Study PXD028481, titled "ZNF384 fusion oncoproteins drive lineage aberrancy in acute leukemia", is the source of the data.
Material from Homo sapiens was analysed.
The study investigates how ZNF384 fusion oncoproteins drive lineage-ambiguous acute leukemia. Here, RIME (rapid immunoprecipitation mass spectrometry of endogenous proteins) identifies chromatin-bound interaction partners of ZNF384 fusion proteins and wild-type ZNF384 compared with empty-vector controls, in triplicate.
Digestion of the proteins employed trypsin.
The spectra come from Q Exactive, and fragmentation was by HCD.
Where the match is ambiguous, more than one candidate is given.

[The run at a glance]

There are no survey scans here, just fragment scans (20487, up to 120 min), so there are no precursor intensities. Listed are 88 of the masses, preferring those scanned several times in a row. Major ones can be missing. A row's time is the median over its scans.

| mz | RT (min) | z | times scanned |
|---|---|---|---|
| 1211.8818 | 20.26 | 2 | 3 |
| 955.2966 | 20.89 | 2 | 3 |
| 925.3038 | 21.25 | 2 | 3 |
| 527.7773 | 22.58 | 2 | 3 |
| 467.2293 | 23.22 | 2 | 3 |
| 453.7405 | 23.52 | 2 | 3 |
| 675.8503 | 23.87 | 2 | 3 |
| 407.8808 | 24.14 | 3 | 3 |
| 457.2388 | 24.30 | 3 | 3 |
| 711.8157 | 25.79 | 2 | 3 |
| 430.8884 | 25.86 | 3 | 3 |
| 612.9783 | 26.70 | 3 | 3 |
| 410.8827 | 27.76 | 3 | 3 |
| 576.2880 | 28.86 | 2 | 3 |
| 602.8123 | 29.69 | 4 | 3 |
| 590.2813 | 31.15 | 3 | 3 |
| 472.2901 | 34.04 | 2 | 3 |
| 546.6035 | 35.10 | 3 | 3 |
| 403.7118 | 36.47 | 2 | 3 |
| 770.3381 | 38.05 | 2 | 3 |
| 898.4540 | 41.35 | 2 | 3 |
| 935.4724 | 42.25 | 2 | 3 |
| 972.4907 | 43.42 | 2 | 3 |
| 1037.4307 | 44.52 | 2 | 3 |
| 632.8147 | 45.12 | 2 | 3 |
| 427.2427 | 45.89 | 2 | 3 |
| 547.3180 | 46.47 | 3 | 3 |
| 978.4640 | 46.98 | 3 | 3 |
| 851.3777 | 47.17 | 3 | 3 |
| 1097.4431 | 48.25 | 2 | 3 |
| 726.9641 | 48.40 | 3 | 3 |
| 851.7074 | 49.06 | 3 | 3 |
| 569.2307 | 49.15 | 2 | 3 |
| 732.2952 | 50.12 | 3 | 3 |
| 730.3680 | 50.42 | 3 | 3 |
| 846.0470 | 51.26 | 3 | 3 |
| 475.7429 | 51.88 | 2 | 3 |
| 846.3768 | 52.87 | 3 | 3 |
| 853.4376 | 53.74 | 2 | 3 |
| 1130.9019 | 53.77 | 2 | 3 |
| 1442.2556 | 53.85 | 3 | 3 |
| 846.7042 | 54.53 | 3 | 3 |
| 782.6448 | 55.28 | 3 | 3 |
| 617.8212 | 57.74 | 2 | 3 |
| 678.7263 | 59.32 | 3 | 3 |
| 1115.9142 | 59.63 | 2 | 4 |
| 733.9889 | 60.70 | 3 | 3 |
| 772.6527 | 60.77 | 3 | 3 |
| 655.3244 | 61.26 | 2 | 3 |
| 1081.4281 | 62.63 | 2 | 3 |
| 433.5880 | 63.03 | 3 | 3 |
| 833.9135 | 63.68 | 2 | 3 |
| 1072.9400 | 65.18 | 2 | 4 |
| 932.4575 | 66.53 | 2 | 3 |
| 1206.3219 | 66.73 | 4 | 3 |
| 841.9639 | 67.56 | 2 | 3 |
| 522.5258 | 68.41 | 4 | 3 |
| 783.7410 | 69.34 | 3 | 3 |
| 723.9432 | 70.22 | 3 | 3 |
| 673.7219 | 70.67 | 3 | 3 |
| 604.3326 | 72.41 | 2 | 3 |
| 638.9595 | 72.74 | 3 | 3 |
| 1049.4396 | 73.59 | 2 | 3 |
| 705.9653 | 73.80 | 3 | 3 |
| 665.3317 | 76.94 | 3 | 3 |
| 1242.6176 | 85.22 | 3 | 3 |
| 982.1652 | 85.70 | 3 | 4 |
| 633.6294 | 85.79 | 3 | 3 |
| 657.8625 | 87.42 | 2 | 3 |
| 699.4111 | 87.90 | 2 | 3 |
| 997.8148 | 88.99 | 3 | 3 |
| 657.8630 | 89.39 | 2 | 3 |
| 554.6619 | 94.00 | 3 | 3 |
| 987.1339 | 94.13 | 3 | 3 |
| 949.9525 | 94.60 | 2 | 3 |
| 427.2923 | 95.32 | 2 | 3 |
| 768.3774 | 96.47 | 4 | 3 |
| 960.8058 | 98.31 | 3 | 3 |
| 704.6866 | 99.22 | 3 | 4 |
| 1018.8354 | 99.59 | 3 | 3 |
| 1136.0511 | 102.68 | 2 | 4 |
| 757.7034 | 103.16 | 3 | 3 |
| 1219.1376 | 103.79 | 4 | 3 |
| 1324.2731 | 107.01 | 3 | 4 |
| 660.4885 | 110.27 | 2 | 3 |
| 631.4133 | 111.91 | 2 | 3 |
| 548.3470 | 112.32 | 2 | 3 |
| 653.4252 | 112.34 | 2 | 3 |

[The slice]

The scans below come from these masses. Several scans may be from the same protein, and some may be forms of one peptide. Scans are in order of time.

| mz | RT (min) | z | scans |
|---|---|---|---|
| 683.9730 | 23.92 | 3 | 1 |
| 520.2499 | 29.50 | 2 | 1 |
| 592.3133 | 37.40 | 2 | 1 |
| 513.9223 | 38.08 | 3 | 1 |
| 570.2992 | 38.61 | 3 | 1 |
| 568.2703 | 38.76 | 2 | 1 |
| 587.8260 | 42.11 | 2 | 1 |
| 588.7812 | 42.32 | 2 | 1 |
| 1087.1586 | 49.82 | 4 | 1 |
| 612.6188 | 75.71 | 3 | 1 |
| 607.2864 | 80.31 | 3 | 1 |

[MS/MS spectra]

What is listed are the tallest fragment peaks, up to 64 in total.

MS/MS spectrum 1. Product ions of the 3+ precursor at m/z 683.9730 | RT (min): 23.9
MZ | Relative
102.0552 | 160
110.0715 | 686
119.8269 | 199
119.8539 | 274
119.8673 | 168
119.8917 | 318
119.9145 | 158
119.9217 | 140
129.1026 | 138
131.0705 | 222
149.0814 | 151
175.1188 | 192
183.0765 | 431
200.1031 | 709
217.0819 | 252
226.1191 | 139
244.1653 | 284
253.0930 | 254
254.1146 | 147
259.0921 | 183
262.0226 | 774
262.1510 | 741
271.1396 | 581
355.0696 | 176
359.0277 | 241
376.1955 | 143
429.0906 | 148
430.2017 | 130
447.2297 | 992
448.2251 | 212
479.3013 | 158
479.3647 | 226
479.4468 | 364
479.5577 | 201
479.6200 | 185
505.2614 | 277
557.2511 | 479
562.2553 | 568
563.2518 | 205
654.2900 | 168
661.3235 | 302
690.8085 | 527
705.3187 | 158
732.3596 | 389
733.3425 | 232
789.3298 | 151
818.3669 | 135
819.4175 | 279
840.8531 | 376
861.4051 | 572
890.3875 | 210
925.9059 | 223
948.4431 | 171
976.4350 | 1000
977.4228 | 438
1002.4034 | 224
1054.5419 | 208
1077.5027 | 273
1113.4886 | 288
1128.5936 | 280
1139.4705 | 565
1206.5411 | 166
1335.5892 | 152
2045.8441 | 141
Putative peptide: AQAVSEEEEEEEGKSSSPK (0.99)
From: ATP-dependent RNA helicase DDX24 (DDX24, Q9GZR7)
Labelled peaks: 102.0552 -> imm. E, 129.1026 -> y1-H2O, 183.0765 -> b2-NH3, 200.1031 -> b2, 244.1653 -> y2, 254.1146 -> b3-NH3, 271.1396 -> b3, 505.2614 -> y5, 819.4175 -> y8, 840.8531 -> y15++, 890.3875 -> y16++, 925.9059 -> y17++, 1077.5027 -> y10, 1206.5411 -> y11, 1335.5892 -> y12

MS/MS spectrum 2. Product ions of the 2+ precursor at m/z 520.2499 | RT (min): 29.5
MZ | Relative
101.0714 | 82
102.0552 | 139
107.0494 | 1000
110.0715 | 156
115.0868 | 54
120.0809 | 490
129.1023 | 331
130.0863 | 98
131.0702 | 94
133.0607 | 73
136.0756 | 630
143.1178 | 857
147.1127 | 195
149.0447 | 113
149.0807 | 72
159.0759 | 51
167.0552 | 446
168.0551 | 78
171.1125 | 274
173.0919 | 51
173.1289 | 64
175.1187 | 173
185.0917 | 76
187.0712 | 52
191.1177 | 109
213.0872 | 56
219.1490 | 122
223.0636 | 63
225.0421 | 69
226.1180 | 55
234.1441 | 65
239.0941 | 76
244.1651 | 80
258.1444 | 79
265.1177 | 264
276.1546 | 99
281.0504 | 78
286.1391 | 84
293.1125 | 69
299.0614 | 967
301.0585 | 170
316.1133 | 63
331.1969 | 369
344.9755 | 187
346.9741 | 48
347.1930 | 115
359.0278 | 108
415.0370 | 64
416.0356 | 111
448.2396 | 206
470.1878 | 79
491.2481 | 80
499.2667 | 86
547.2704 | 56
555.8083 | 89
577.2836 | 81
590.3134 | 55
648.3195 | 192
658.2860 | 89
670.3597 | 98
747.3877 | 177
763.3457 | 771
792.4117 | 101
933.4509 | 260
Putative peptide: YESLTDPSK (0.99)
From: Heat shock protein HSP 90-beta (HSP90AB1, P08238) (or a close relative)
Labelled peaks: 102.0552 -> imm. E, 129.1023 -> y1-H2O, 130.0863 -> y1-NH3, 136.0756 -> imm. Y, 147.1127 -> y1, 234.1441 -> y2, 265.1177 -> a2, 293.1125 -> b2, 331.1969 -> y3, 547.2704 -> y5, 747.3877 -> y7

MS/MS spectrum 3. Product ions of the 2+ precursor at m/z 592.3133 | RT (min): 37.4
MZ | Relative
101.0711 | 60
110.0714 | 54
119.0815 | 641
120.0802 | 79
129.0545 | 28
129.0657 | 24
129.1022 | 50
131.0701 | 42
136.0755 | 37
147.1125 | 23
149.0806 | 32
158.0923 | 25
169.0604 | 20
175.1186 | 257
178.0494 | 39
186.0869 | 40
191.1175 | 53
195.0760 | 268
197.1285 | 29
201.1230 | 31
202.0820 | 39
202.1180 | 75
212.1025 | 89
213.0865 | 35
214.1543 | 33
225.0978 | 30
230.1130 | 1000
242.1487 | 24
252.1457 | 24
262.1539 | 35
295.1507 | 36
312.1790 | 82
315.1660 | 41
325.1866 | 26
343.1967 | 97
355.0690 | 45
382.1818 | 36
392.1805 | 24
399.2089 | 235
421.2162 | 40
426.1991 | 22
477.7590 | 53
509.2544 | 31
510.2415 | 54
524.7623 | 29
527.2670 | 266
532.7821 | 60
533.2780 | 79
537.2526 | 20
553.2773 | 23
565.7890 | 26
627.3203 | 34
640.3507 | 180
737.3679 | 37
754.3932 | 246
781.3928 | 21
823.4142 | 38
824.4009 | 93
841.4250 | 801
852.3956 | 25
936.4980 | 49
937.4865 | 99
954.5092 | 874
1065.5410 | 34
Putative peptide: TQLSNLQSHR (0.99)
From: Zinc finger protein 384 (ZNF384, Q8TF68)
Labelled peaks: 101.0711 -> imm. Q, 110.0714 -> imm. H, 158.0923 -> y1-NH3, 175.1186 -> y1, 201.1230 -> int. LS, 202.0820 -> int. SN, 202.1180 -> a2, 212.1025 -> b2-H2O, 213.0865 -> b2-NH3, 214.1543 -> int. QL-CO, 225.0978 -> int. SH, 230.1130 -> b2, 242.1487 -> int. QL, 295.1507 -> y2-NH3, 312.1790 -> y2, 315.1660 -> int. LSN, 325.1866 -> b3-H2O, 343.1967 -> b3, 382.1818 -> y3-NH3, 399.2089 -> y3, 421.2162 -> y7++, 477.7590 -> y8++, 509.2544 -> y4-H2O, 510.2415 -> y4-NH3, 527.2670 -> y4, 532.7821 -> y9-H2O++, 533.2780 -> y9-NH3++, 640.3507 -> y5, 737.3679 -> y6-NH3, 754.3932 -> y6, 823.4142 -> y7-H2O, 824.4009 -> y7-NH3, 841.4250 -> y7, 936.4980 -> y8-H2O, 937.4865 -> y8-NH3, 954.5092 -> y8, 1065.5410 -> y9-NH3

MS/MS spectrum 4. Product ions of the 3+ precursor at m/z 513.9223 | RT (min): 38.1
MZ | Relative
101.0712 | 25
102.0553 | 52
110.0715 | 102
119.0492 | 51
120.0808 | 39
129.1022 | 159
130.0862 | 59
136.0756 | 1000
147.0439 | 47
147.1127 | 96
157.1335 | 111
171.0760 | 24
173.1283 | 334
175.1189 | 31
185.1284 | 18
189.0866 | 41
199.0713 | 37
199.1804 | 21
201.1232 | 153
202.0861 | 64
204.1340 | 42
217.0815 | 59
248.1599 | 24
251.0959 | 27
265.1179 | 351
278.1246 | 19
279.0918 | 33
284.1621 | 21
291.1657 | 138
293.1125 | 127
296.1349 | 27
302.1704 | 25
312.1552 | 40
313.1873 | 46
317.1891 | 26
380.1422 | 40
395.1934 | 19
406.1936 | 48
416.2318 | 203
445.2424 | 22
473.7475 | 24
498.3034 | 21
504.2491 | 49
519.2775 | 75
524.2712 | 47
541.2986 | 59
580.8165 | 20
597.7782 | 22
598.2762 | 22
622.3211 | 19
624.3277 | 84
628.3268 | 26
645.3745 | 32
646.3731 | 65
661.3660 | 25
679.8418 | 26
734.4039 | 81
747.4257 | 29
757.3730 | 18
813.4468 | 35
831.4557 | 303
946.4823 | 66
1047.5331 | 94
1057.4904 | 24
Against scan 2, this peptide measures about 500.26 Da heavier. Shared peaks include scan 2's b2 and y1. Moved by the same mass: scan 2's y2 to 734.4039 (y7 here), y3 to 831.4557 (y8 here), y5 to 1047.5331 (y10 here).
Putative peptide: YESLTDPSKLDSGK (0.99)
From: Heat shock protein HSP 90-beta (HSP90AB1, P08238) (or a close relative)
Labelled peaks: 102.0553 -> imm. E, 129.1022 -> y1-H2O, 130.0862 -> y1-NH3, 136.0756 -> imm. Y, 147.1127 -> y1, 173.1283 -> int. SL-CO, 189.0866 -> int. ES-CO, 199.0713 -> int. ES-H2O, 201.1232 -> int. SL, 204.1340 -> y2, 217.0815 -> int. ES, 265.1179 -> a2, 284.1621 -> int. SLT-H2O, 291.1657 -> y3, 293.1125 -> b2, 302.1704 -> int. SLT, 313.1873 -> int. PSK, 380.1422 -> b3, 406.1936 -> y4, 416.2318 -> y8++, 473.7475 -> y9++, 519.2775 -> y5, 524.2712 -> y10++, 541.2986 -> int. PSKLD, 580.8165 -> y11++, 624.3277 -> y12++, 628.3268 -> int. PSKLDS, 679.8418 -> y13-H2O++, 734.4039 -> y7, 813.4468 -> y8-H2O, 831.4557 -> y8, 946.4823 -> y9, 1047.5331 -> y10

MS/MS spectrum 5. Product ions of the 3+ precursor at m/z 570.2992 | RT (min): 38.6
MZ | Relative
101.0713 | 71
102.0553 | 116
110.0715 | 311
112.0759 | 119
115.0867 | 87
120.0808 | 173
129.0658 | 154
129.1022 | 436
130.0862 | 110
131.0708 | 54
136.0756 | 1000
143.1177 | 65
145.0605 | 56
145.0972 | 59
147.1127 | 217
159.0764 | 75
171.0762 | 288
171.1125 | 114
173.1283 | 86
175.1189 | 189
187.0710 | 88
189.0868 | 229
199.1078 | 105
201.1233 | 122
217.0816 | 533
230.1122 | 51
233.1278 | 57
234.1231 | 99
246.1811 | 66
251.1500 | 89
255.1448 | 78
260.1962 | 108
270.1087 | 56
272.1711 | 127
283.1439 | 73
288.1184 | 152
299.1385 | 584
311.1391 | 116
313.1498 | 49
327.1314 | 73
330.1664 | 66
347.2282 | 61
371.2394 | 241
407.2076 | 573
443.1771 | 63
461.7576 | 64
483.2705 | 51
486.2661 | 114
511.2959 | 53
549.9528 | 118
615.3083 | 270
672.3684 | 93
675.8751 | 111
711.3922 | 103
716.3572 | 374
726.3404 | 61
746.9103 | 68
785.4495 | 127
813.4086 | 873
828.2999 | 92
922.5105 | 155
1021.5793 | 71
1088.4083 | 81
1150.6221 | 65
Putative peptide: TDAASLEVHLSTHTVK (0.99)
From: Zinc finger protein 384 (ZNF384, Q8TF68)
Labelled peaks: 102.0553 -> imm. E, 110.0715 -> imm. H, 129.1022 -> y1-H2O, 130.0862 -> y1-NH3, 147.1127 -> y1, 189.0868 -> a2, 217.0816 -> b2, 230.1122 -> int. AAS, 246.1811 -> y2, 270.1087 -> b3-H2O, 288.1184 -> b3, 330.1664 -> int. SLE, 347.2282 -> y3, 461.7576 -> y8++, 511.2959 -> y9++, 672.3684 -> y6, 675.8751 -> y12++, 711.3922 -> y13++, 746.9103 -> y14++, 785.4495 -> y7, 922.5105 -> y8, 1021.5793 -> y9, 1150.6221 -> y10

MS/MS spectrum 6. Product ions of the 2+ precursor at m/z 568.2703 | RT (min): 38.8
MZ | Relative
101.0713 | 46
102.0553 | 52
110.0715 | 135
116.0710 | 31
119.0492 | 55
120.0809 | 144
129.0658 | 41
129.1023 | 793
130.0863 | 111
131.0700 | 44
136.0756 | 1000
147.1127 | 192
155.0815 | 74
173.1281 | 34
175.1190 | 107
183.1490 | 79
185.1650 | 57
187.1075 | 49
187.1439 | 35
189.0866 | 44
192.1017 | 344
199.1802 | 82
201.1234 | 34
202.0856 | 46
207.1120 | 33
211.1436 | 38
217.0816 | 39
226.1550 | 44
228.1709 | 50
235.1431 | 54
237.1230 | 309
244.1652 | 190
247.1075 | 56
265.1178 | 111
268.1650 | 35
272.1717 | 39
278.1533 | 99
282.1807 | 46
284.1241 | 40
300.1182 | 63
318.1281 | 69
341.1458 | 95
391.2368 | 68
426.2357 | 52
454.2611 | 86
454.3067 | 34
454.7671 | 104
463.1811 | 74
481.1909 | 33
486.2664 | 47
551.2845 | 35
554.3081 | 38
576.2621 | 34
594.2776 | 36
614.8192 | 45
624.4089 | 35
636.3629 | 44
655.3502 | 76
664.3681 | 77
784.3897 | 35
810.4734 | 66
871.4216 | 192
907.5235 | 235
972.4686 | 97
Putative peptide: YTSETYLMK (0.99)
From: Zinc finger protein 384 (ZNF384, Q8TF68) (or a close relative)
Labelled peaks: 102.0553 -> imm. E, 129.1023 -> y1-H2O, 130.0863 -> y1-NH3, 136.0756 -> imm. Y, 147.1127 -> y1, 237.1230 -> a2, 247.1075 -> b2-H2O, 265.1178 -> b2, 278.1533 -> y2, 300.1182 -> int. TSE-H2O, 318.1281 -> int. TSE, 391.2368 -> y3, 463.1811 -> b4-H2O, 481.1909 -> b4, 655.3502 -> y5, 784.3897 -> y6, 871.4216 -> y7, 972.4686 -> y8

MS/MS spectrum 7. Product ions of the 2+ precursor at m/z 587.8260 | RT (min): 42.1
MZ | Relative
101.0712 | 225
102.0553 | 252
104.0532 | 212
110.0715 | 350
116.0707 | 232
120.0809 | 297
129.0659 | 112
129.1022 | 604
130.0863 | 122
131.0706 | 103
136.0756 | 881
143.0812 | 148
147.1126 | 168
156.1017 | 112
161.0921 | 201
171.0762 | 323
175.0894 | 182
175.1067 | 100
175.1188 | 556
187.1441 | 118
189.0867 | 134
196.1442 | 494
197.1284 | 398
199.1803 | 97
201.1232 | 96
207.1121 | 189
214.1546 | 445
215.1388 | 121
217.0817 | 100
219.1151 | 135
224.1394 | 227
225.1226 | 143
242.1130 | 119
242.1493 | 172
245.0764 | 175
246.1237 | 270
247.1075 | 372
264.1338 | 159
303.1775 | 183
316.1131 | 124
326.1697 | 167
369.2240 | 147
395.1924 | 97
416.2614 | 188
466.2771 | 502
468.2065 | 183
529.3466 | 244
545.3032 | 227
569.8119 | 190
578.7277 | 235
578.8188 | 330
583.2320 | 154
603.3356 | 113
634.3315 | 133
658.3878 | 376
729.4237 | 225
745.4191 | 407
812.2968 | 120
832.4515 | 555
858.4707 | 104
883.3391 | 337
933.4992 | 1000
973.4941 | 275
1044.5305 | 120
Putative peptide: QLTSSELLQR (0.99)
From: E3 SUMO-protein ligase PIAS4 (PIAS4, Q8N2W9)
Labelled peaks: 101.0712 -> a1, 102.0553 -> imm. E, 175.1188 -> y1, 214.1546 -> a2, 224.1394 -> b2-H2O, 225.1226 -> b2-NH3, 242.1493 -> b2, 303.1775 -> y2, 326.1697 -> b3-NH3, 416.2614 -> y3, 529.3466 -> y4, 578.8188 -> prec-H2O++, 658.3878 -> y5, 745.4191 -> y6, 832.4515 -> y7, 933.4992 -> y8
Another precursor seems to contribute: MADEAILQER (2+), giving 545.3032 -> y4, 729.4237 -> y6, 858.4707 -> y7, 973.4941 -> y8, 1044.5305 -> y9

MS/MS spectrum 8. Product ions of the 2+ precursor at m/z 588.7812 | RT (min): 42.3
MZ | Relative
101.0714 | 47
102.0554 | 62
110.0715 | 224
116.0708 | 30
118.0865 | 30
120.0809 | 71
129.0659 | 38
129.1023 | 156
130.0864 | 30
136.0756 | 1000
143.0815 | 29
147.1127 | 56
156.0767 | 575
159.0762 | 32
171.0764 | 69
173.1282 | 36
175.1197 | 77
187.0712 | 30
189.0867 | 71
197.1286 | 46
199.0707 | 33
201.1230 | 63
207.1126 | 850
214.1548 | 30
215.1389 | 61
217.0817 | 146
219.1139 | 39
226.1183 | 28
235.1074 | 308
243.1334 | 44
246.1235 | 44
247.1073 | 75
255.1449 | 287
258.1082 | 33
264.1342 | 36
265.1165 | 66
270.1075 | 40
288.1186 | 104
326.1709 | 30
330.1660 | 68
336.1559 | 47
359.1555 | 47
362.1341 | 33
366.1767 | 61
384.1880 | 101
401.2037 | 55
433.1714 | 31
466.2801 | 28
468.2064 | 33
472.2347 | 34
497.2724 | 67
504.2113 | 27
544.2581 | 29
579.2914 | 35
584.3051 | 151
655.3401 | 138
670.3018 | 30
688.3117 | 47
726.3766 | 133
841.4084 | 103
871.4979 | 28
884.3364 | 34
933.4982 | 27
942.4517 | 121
Putative peptide: AYTDAASLEVH (0.99)
From: Zinc finger protein 384 (ZNF384, Q8TF68)
Labelled peaks: 102.0554 -> imm. E, 110.0715 -> imm. H, 136.0756 -> imm. Y, 143.0815 -> int. AA, 156.0767 -> y1, 159.0762 -> int. AS, 173.1282 -> int. SL-CO, 187.0712 -> int. DA, 189.0867 -> int. TD-CO, 199.0707 -> int. TD-H2O, 201.1230 -> int. SL, 207.1126 -> a2, 215.1389 -> int. LE-CO, 217.0817 -> int. TD, 235.1074 -> b2, 243.1334 -> int. LE, 247.1073 -> int. YT-H2O, 255.1449 -> y2, 258.1082 -> int. DAA, 265.1165 -> int. YT, 270.1075 -> int. TDA-H2O, 288.1186 -> int. TDA, 330.1660 -> int. SLE, 336.1559 -> b3, 359.1555 -> int. TDAA, 366.1767 -> y3-H2O, 384.1880 -> y3, 401.2037 -> int. ASLE, 433.1714 -> b4-H2O, 497.2724 -> y4, 504.2113 -> b5-H2O, 544.2581 -> y10-H2O++, 584.3051 -> y5, 655.3401 -> y6, 726.3766 -> y7, 841.4084 -> y8, 942.4517 -> y9

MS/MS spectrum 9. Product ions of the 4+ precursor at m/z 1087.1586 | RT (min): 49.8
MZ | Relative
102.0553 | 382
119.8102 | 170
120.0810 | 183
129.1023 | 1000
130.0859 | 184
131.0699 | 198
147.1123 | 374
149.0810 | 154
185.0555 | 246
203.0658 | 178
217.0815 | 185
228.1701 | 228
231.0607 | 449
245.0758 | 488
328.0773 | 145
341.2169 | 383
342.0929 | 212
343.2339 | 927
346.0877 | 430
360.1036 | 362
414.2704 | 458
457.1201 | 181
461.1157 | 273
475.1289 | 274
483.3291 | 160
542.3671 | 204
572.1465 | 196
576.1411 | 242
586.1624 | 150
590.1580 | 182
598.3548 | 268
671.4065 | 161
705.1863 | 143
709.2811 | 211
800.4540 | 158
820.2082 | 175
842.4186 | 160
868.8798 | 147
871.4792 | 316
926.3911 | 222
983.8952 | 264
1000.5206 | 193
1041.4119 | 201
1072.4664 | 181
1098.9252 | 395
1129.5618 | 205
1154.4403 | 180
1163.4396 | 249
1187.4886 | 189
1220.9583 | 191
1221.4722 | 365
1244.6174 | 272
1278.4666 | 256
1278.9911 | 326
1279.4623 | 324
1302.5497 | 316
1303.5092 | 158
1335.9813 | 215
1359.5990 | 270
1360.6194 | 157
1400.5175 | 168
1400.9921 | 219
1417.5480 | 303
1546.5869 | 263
Putative peptide: VKLAADEDDDDDDEEDDDEDDDDDDFDDEEAEEKAPVK (0.99)
From: Nucleophosmin (NPM1, P06748)
Labelled peaks: 102.0553 -> imm. E, 120.0810 -> imm. F, 129.1023 -> y1-H2O, 130.0859 -> y1-NH3, 147.1123 -> y1, 203.0658 -> int. DD-CO, 217.0815 -> int. DE-CO, 228.1701 -> b2, 231.0607 -> int. DD, 245.0758 -> int. DE, 342.0929 -> int. DED-H2O, 343.2339 -> y3, 346.0877 -> int. DDD, 360.1036 -> int. DED, 414.2704 -> y4, 461.1157 -> int. DDDD, 475.1289 -> int. DEDD, 483.3291 -> b5, 542.3671 -> y5, 598.3548 -> b6, 671.4065 -> y6, 709.2811 -> b13++, 800.4540 -> y7, 842.4186 -> b8, 868.8798 -> y15++, 871.4792 -> y8, 926.3911 -> y16++, 983.8952 -> y17++, 1000.5206 -> y9, 1041.4119 -> y18++, 1072.4664 -> b10, 1098.9252 -> y19++, 1129.5618 -> y10, 1154.4403 -> y20-H2O++, 1163.4396 -> y20++, 1187.4886 -> b11, 1220.9583 -> y21++, 1244.6174 -> y11, 1278.4666 -> y22++, 1302.5497 -> b12, 1335.9813 -> y23++, 1359.5990 -> y12, 1400.5175 -> y24++, 1417.5480 -> b13, 1546.5869 -> b14

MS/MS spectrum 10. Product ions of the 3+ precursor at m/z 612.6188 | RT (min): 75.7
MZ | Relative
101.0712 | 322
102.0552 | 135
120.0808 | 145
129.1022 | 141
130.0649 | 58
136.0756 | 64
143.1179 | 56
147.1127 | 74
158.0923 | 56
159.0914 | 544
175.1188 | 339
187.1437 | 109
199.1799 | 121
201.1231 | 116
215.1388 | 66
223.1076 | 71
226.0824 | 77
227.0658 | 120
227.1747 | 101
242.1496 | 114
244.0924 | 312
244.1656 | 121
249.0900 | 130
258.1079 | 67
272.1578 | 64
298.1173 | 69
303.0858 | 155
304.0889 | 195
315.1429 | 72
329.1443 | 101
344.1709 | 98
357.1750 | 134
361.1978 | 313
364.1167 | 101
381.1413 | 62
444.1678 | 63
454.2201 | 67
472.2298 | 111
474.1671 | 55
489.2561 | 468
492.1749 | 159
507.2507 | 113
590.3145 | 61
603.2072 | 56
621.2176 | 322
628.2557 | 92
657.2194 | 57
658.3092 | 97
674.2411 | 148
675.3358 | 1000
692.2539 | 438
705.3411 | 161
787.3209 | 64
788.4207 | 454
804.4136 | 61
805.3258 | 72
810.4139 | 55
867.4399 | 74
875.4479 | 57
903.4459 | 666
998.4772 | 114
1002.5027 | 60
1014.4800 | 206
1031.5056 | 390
Putative peptide: M[Oxidation]TDQEAIQDLWQWR (0.99)
From: Nucleophosmin (NPM1, P06748)
Labelled peaks: 101.0712 -> imm. Q, 102.0552 -> imm. E, 158.0923 -> y1-NH3, 159.0914 -> imm. W, 175.1188 -> y1, 242.1496 -> int. IQ, 244.0924 -> int. DQ, 249.0900 -> b2, 258.1079 -> int. QE, 315.1429 -> int. WQ, 329.1443 -> int. QEA, 344.1709 -> y2-NH3, 357.1750 -> int. IQD, 361.1978 -> y2, 364.1167 -> b3, 472.2298 -> y3-NH3, 474.1671 -> b4-H2O, 489.2561 -> y3, 492.1749 -> b4, 507.2507 -> y7-H2O++, 603.2072 -> b5-H2O, 621.2176 -> b5, 628.2557 -> b6-CH4SO, 658.3092 -> y4-NH3, 674.2411 -> b6-H2O, 675.3358 -> y4, 692.2539 -> b6, 787.3209 -> b7-H2O, 788.4207 -> y5, 903.4459 -> y6, 1014.4800 -> y7-NH3, 1031.5056 -> y7

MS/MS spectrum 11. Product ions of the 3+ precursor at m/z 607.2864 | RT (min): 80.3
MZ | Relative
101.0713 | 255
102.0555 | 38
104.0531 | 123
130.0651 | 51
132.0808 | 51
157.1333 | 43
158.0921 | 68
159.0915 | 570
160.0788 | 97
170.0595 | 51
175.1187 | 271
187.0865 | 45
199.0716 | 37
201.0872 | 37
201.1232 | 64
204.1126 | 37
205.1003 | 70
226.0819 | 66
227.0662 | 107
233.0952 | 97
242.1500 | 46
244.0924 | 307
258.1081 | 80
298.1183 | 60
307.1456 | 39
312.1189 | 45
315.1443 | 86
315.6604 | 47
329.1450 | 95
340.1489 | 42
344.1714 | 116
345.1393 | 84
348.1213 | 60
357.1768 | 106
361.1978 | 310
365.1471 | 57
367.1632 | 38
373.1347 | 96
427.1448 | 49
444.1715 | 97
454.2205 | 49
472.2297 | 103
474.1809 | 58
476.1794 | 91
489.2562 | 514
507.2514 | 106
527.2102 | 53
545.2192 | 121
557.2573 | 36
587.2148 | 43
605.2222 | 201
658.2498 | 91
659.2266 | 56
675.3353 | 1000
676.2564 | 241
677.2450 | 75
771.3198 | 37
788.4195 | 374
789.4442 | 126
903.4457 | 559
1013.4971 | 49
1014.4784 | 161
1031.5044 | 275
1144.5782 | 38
Compared with scan 10, the neutral mass is about 16.00 Da lighter. Shared peaks include scan 10's y1, y2, y3, y4, y5, y6 and y7. Moved by the same mass: scan 10's b2 to 233.0952, b3 to 348.1213, b4 to 476.1794, b5 to 605.2222, b6 to 676.2564.
Putative peptide: MTDQEAIQDLWQWR (0.99)
From: Nucleophosmin (NPM1, P06748)
Labelled peaks: 101.0713 -> imm. Q, 102.0555 -> imm. E, 104.0531 -> imm. M, 158.0921 -> y1-NH3, 159.0915 -> imm. W, 175.1187 -> y1, 201.0872 -> int. EA, 205.1003 -> a2, 233.0952 -> b2, 242.1500 -> int. IQ, 244.0924 -> int. DQ, 258.1081 -> int. QE, 315.1443 -> int. WQ, 329.1450 -> int. QEA, 344.1714 -> y2-NH3, 345.1393 -> int. TDQ, 348.1213 -> b3, 357.1768 -> int. IQD, 361.1978 -> y2, 373.1347 -> int. DQE, 444.1715 -> int. DQEA, 472.2297 -> y3-NH3, 474.1809 -> int. TDQE, 476.1794 -> b4, 489.2562 -> y3, 507.2514 -> y7-H2O++, 587.2148 -> b5-H2O, 605.2222 -> b5, 658.2498 -> b6-H2O, 659.2266 -> b6-NH3, 675.3353 -> y4, 676.2564 -> b6, 788.4195 -> y5, 903.4457 -> y6, 1013.4971 -> y7-H2O, 1014.4784 -> y7-NH3, 1031.5044 -> y7, 1144.5782 -> y8

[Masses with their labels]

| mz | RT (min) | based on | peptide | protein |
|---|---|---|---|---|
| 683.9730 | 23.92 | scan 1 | AQAVSEEEEEEEGKSSSPK | DDX24 |
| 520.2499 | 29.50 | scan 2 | YESLTDPSK | HSP90AB1 (or a close relative) |
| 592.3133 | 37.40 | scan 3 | TQLSNLQSHR | ZNF384 |
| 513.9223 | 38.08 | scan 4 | YESLTDPSKLDSGK | HSP90AB1 (or a close relative) |
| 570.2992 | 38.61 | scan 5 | TDAASLEVHLSTHTVK | ZNF384 |
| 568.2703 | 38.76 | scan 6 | YTSETYLMK | ZNF384 (or a close relative) |
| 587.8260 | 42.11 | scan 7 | QLTSSELLQR | PIAS4 |
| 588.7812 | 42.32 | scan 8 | AYTDAASLEVH | ZNF384 |
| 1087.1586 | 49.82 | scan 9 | VKLAADEDDDDDDEEDDDEDDDDDDFDDEEAEEKAPVK | NPM1 |
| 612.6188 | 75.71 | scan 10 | M[Oxidation]TDQEAIQDLWQWR | NPM1 |
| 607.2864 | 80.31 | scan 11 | MTDQEAIQDLWQWR | NPM1 |

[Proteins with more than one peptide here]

- Scans 2 and 4: 2 peptides of Heat shock protein HSP 90-beta (HSP90AB1, P08238). These scans cover residues 56-69 of its 724 residues. Each could also come from a close relative.
- Scans 3, 5, 6 and 8: 4 peptides of Zinc finger protein 384 (ZNF384, Q8TF68). These scans cover residues 385-394, 411-428 and 442-450 of its 577 residues. 1 of the peptides could also come from a close relative.
- Scans 9, 10 and 11: 2 peptides of Nucleophosmin (NPM1, P06748). These scans cover residues 156-193 and 278-291 of its 294 residues.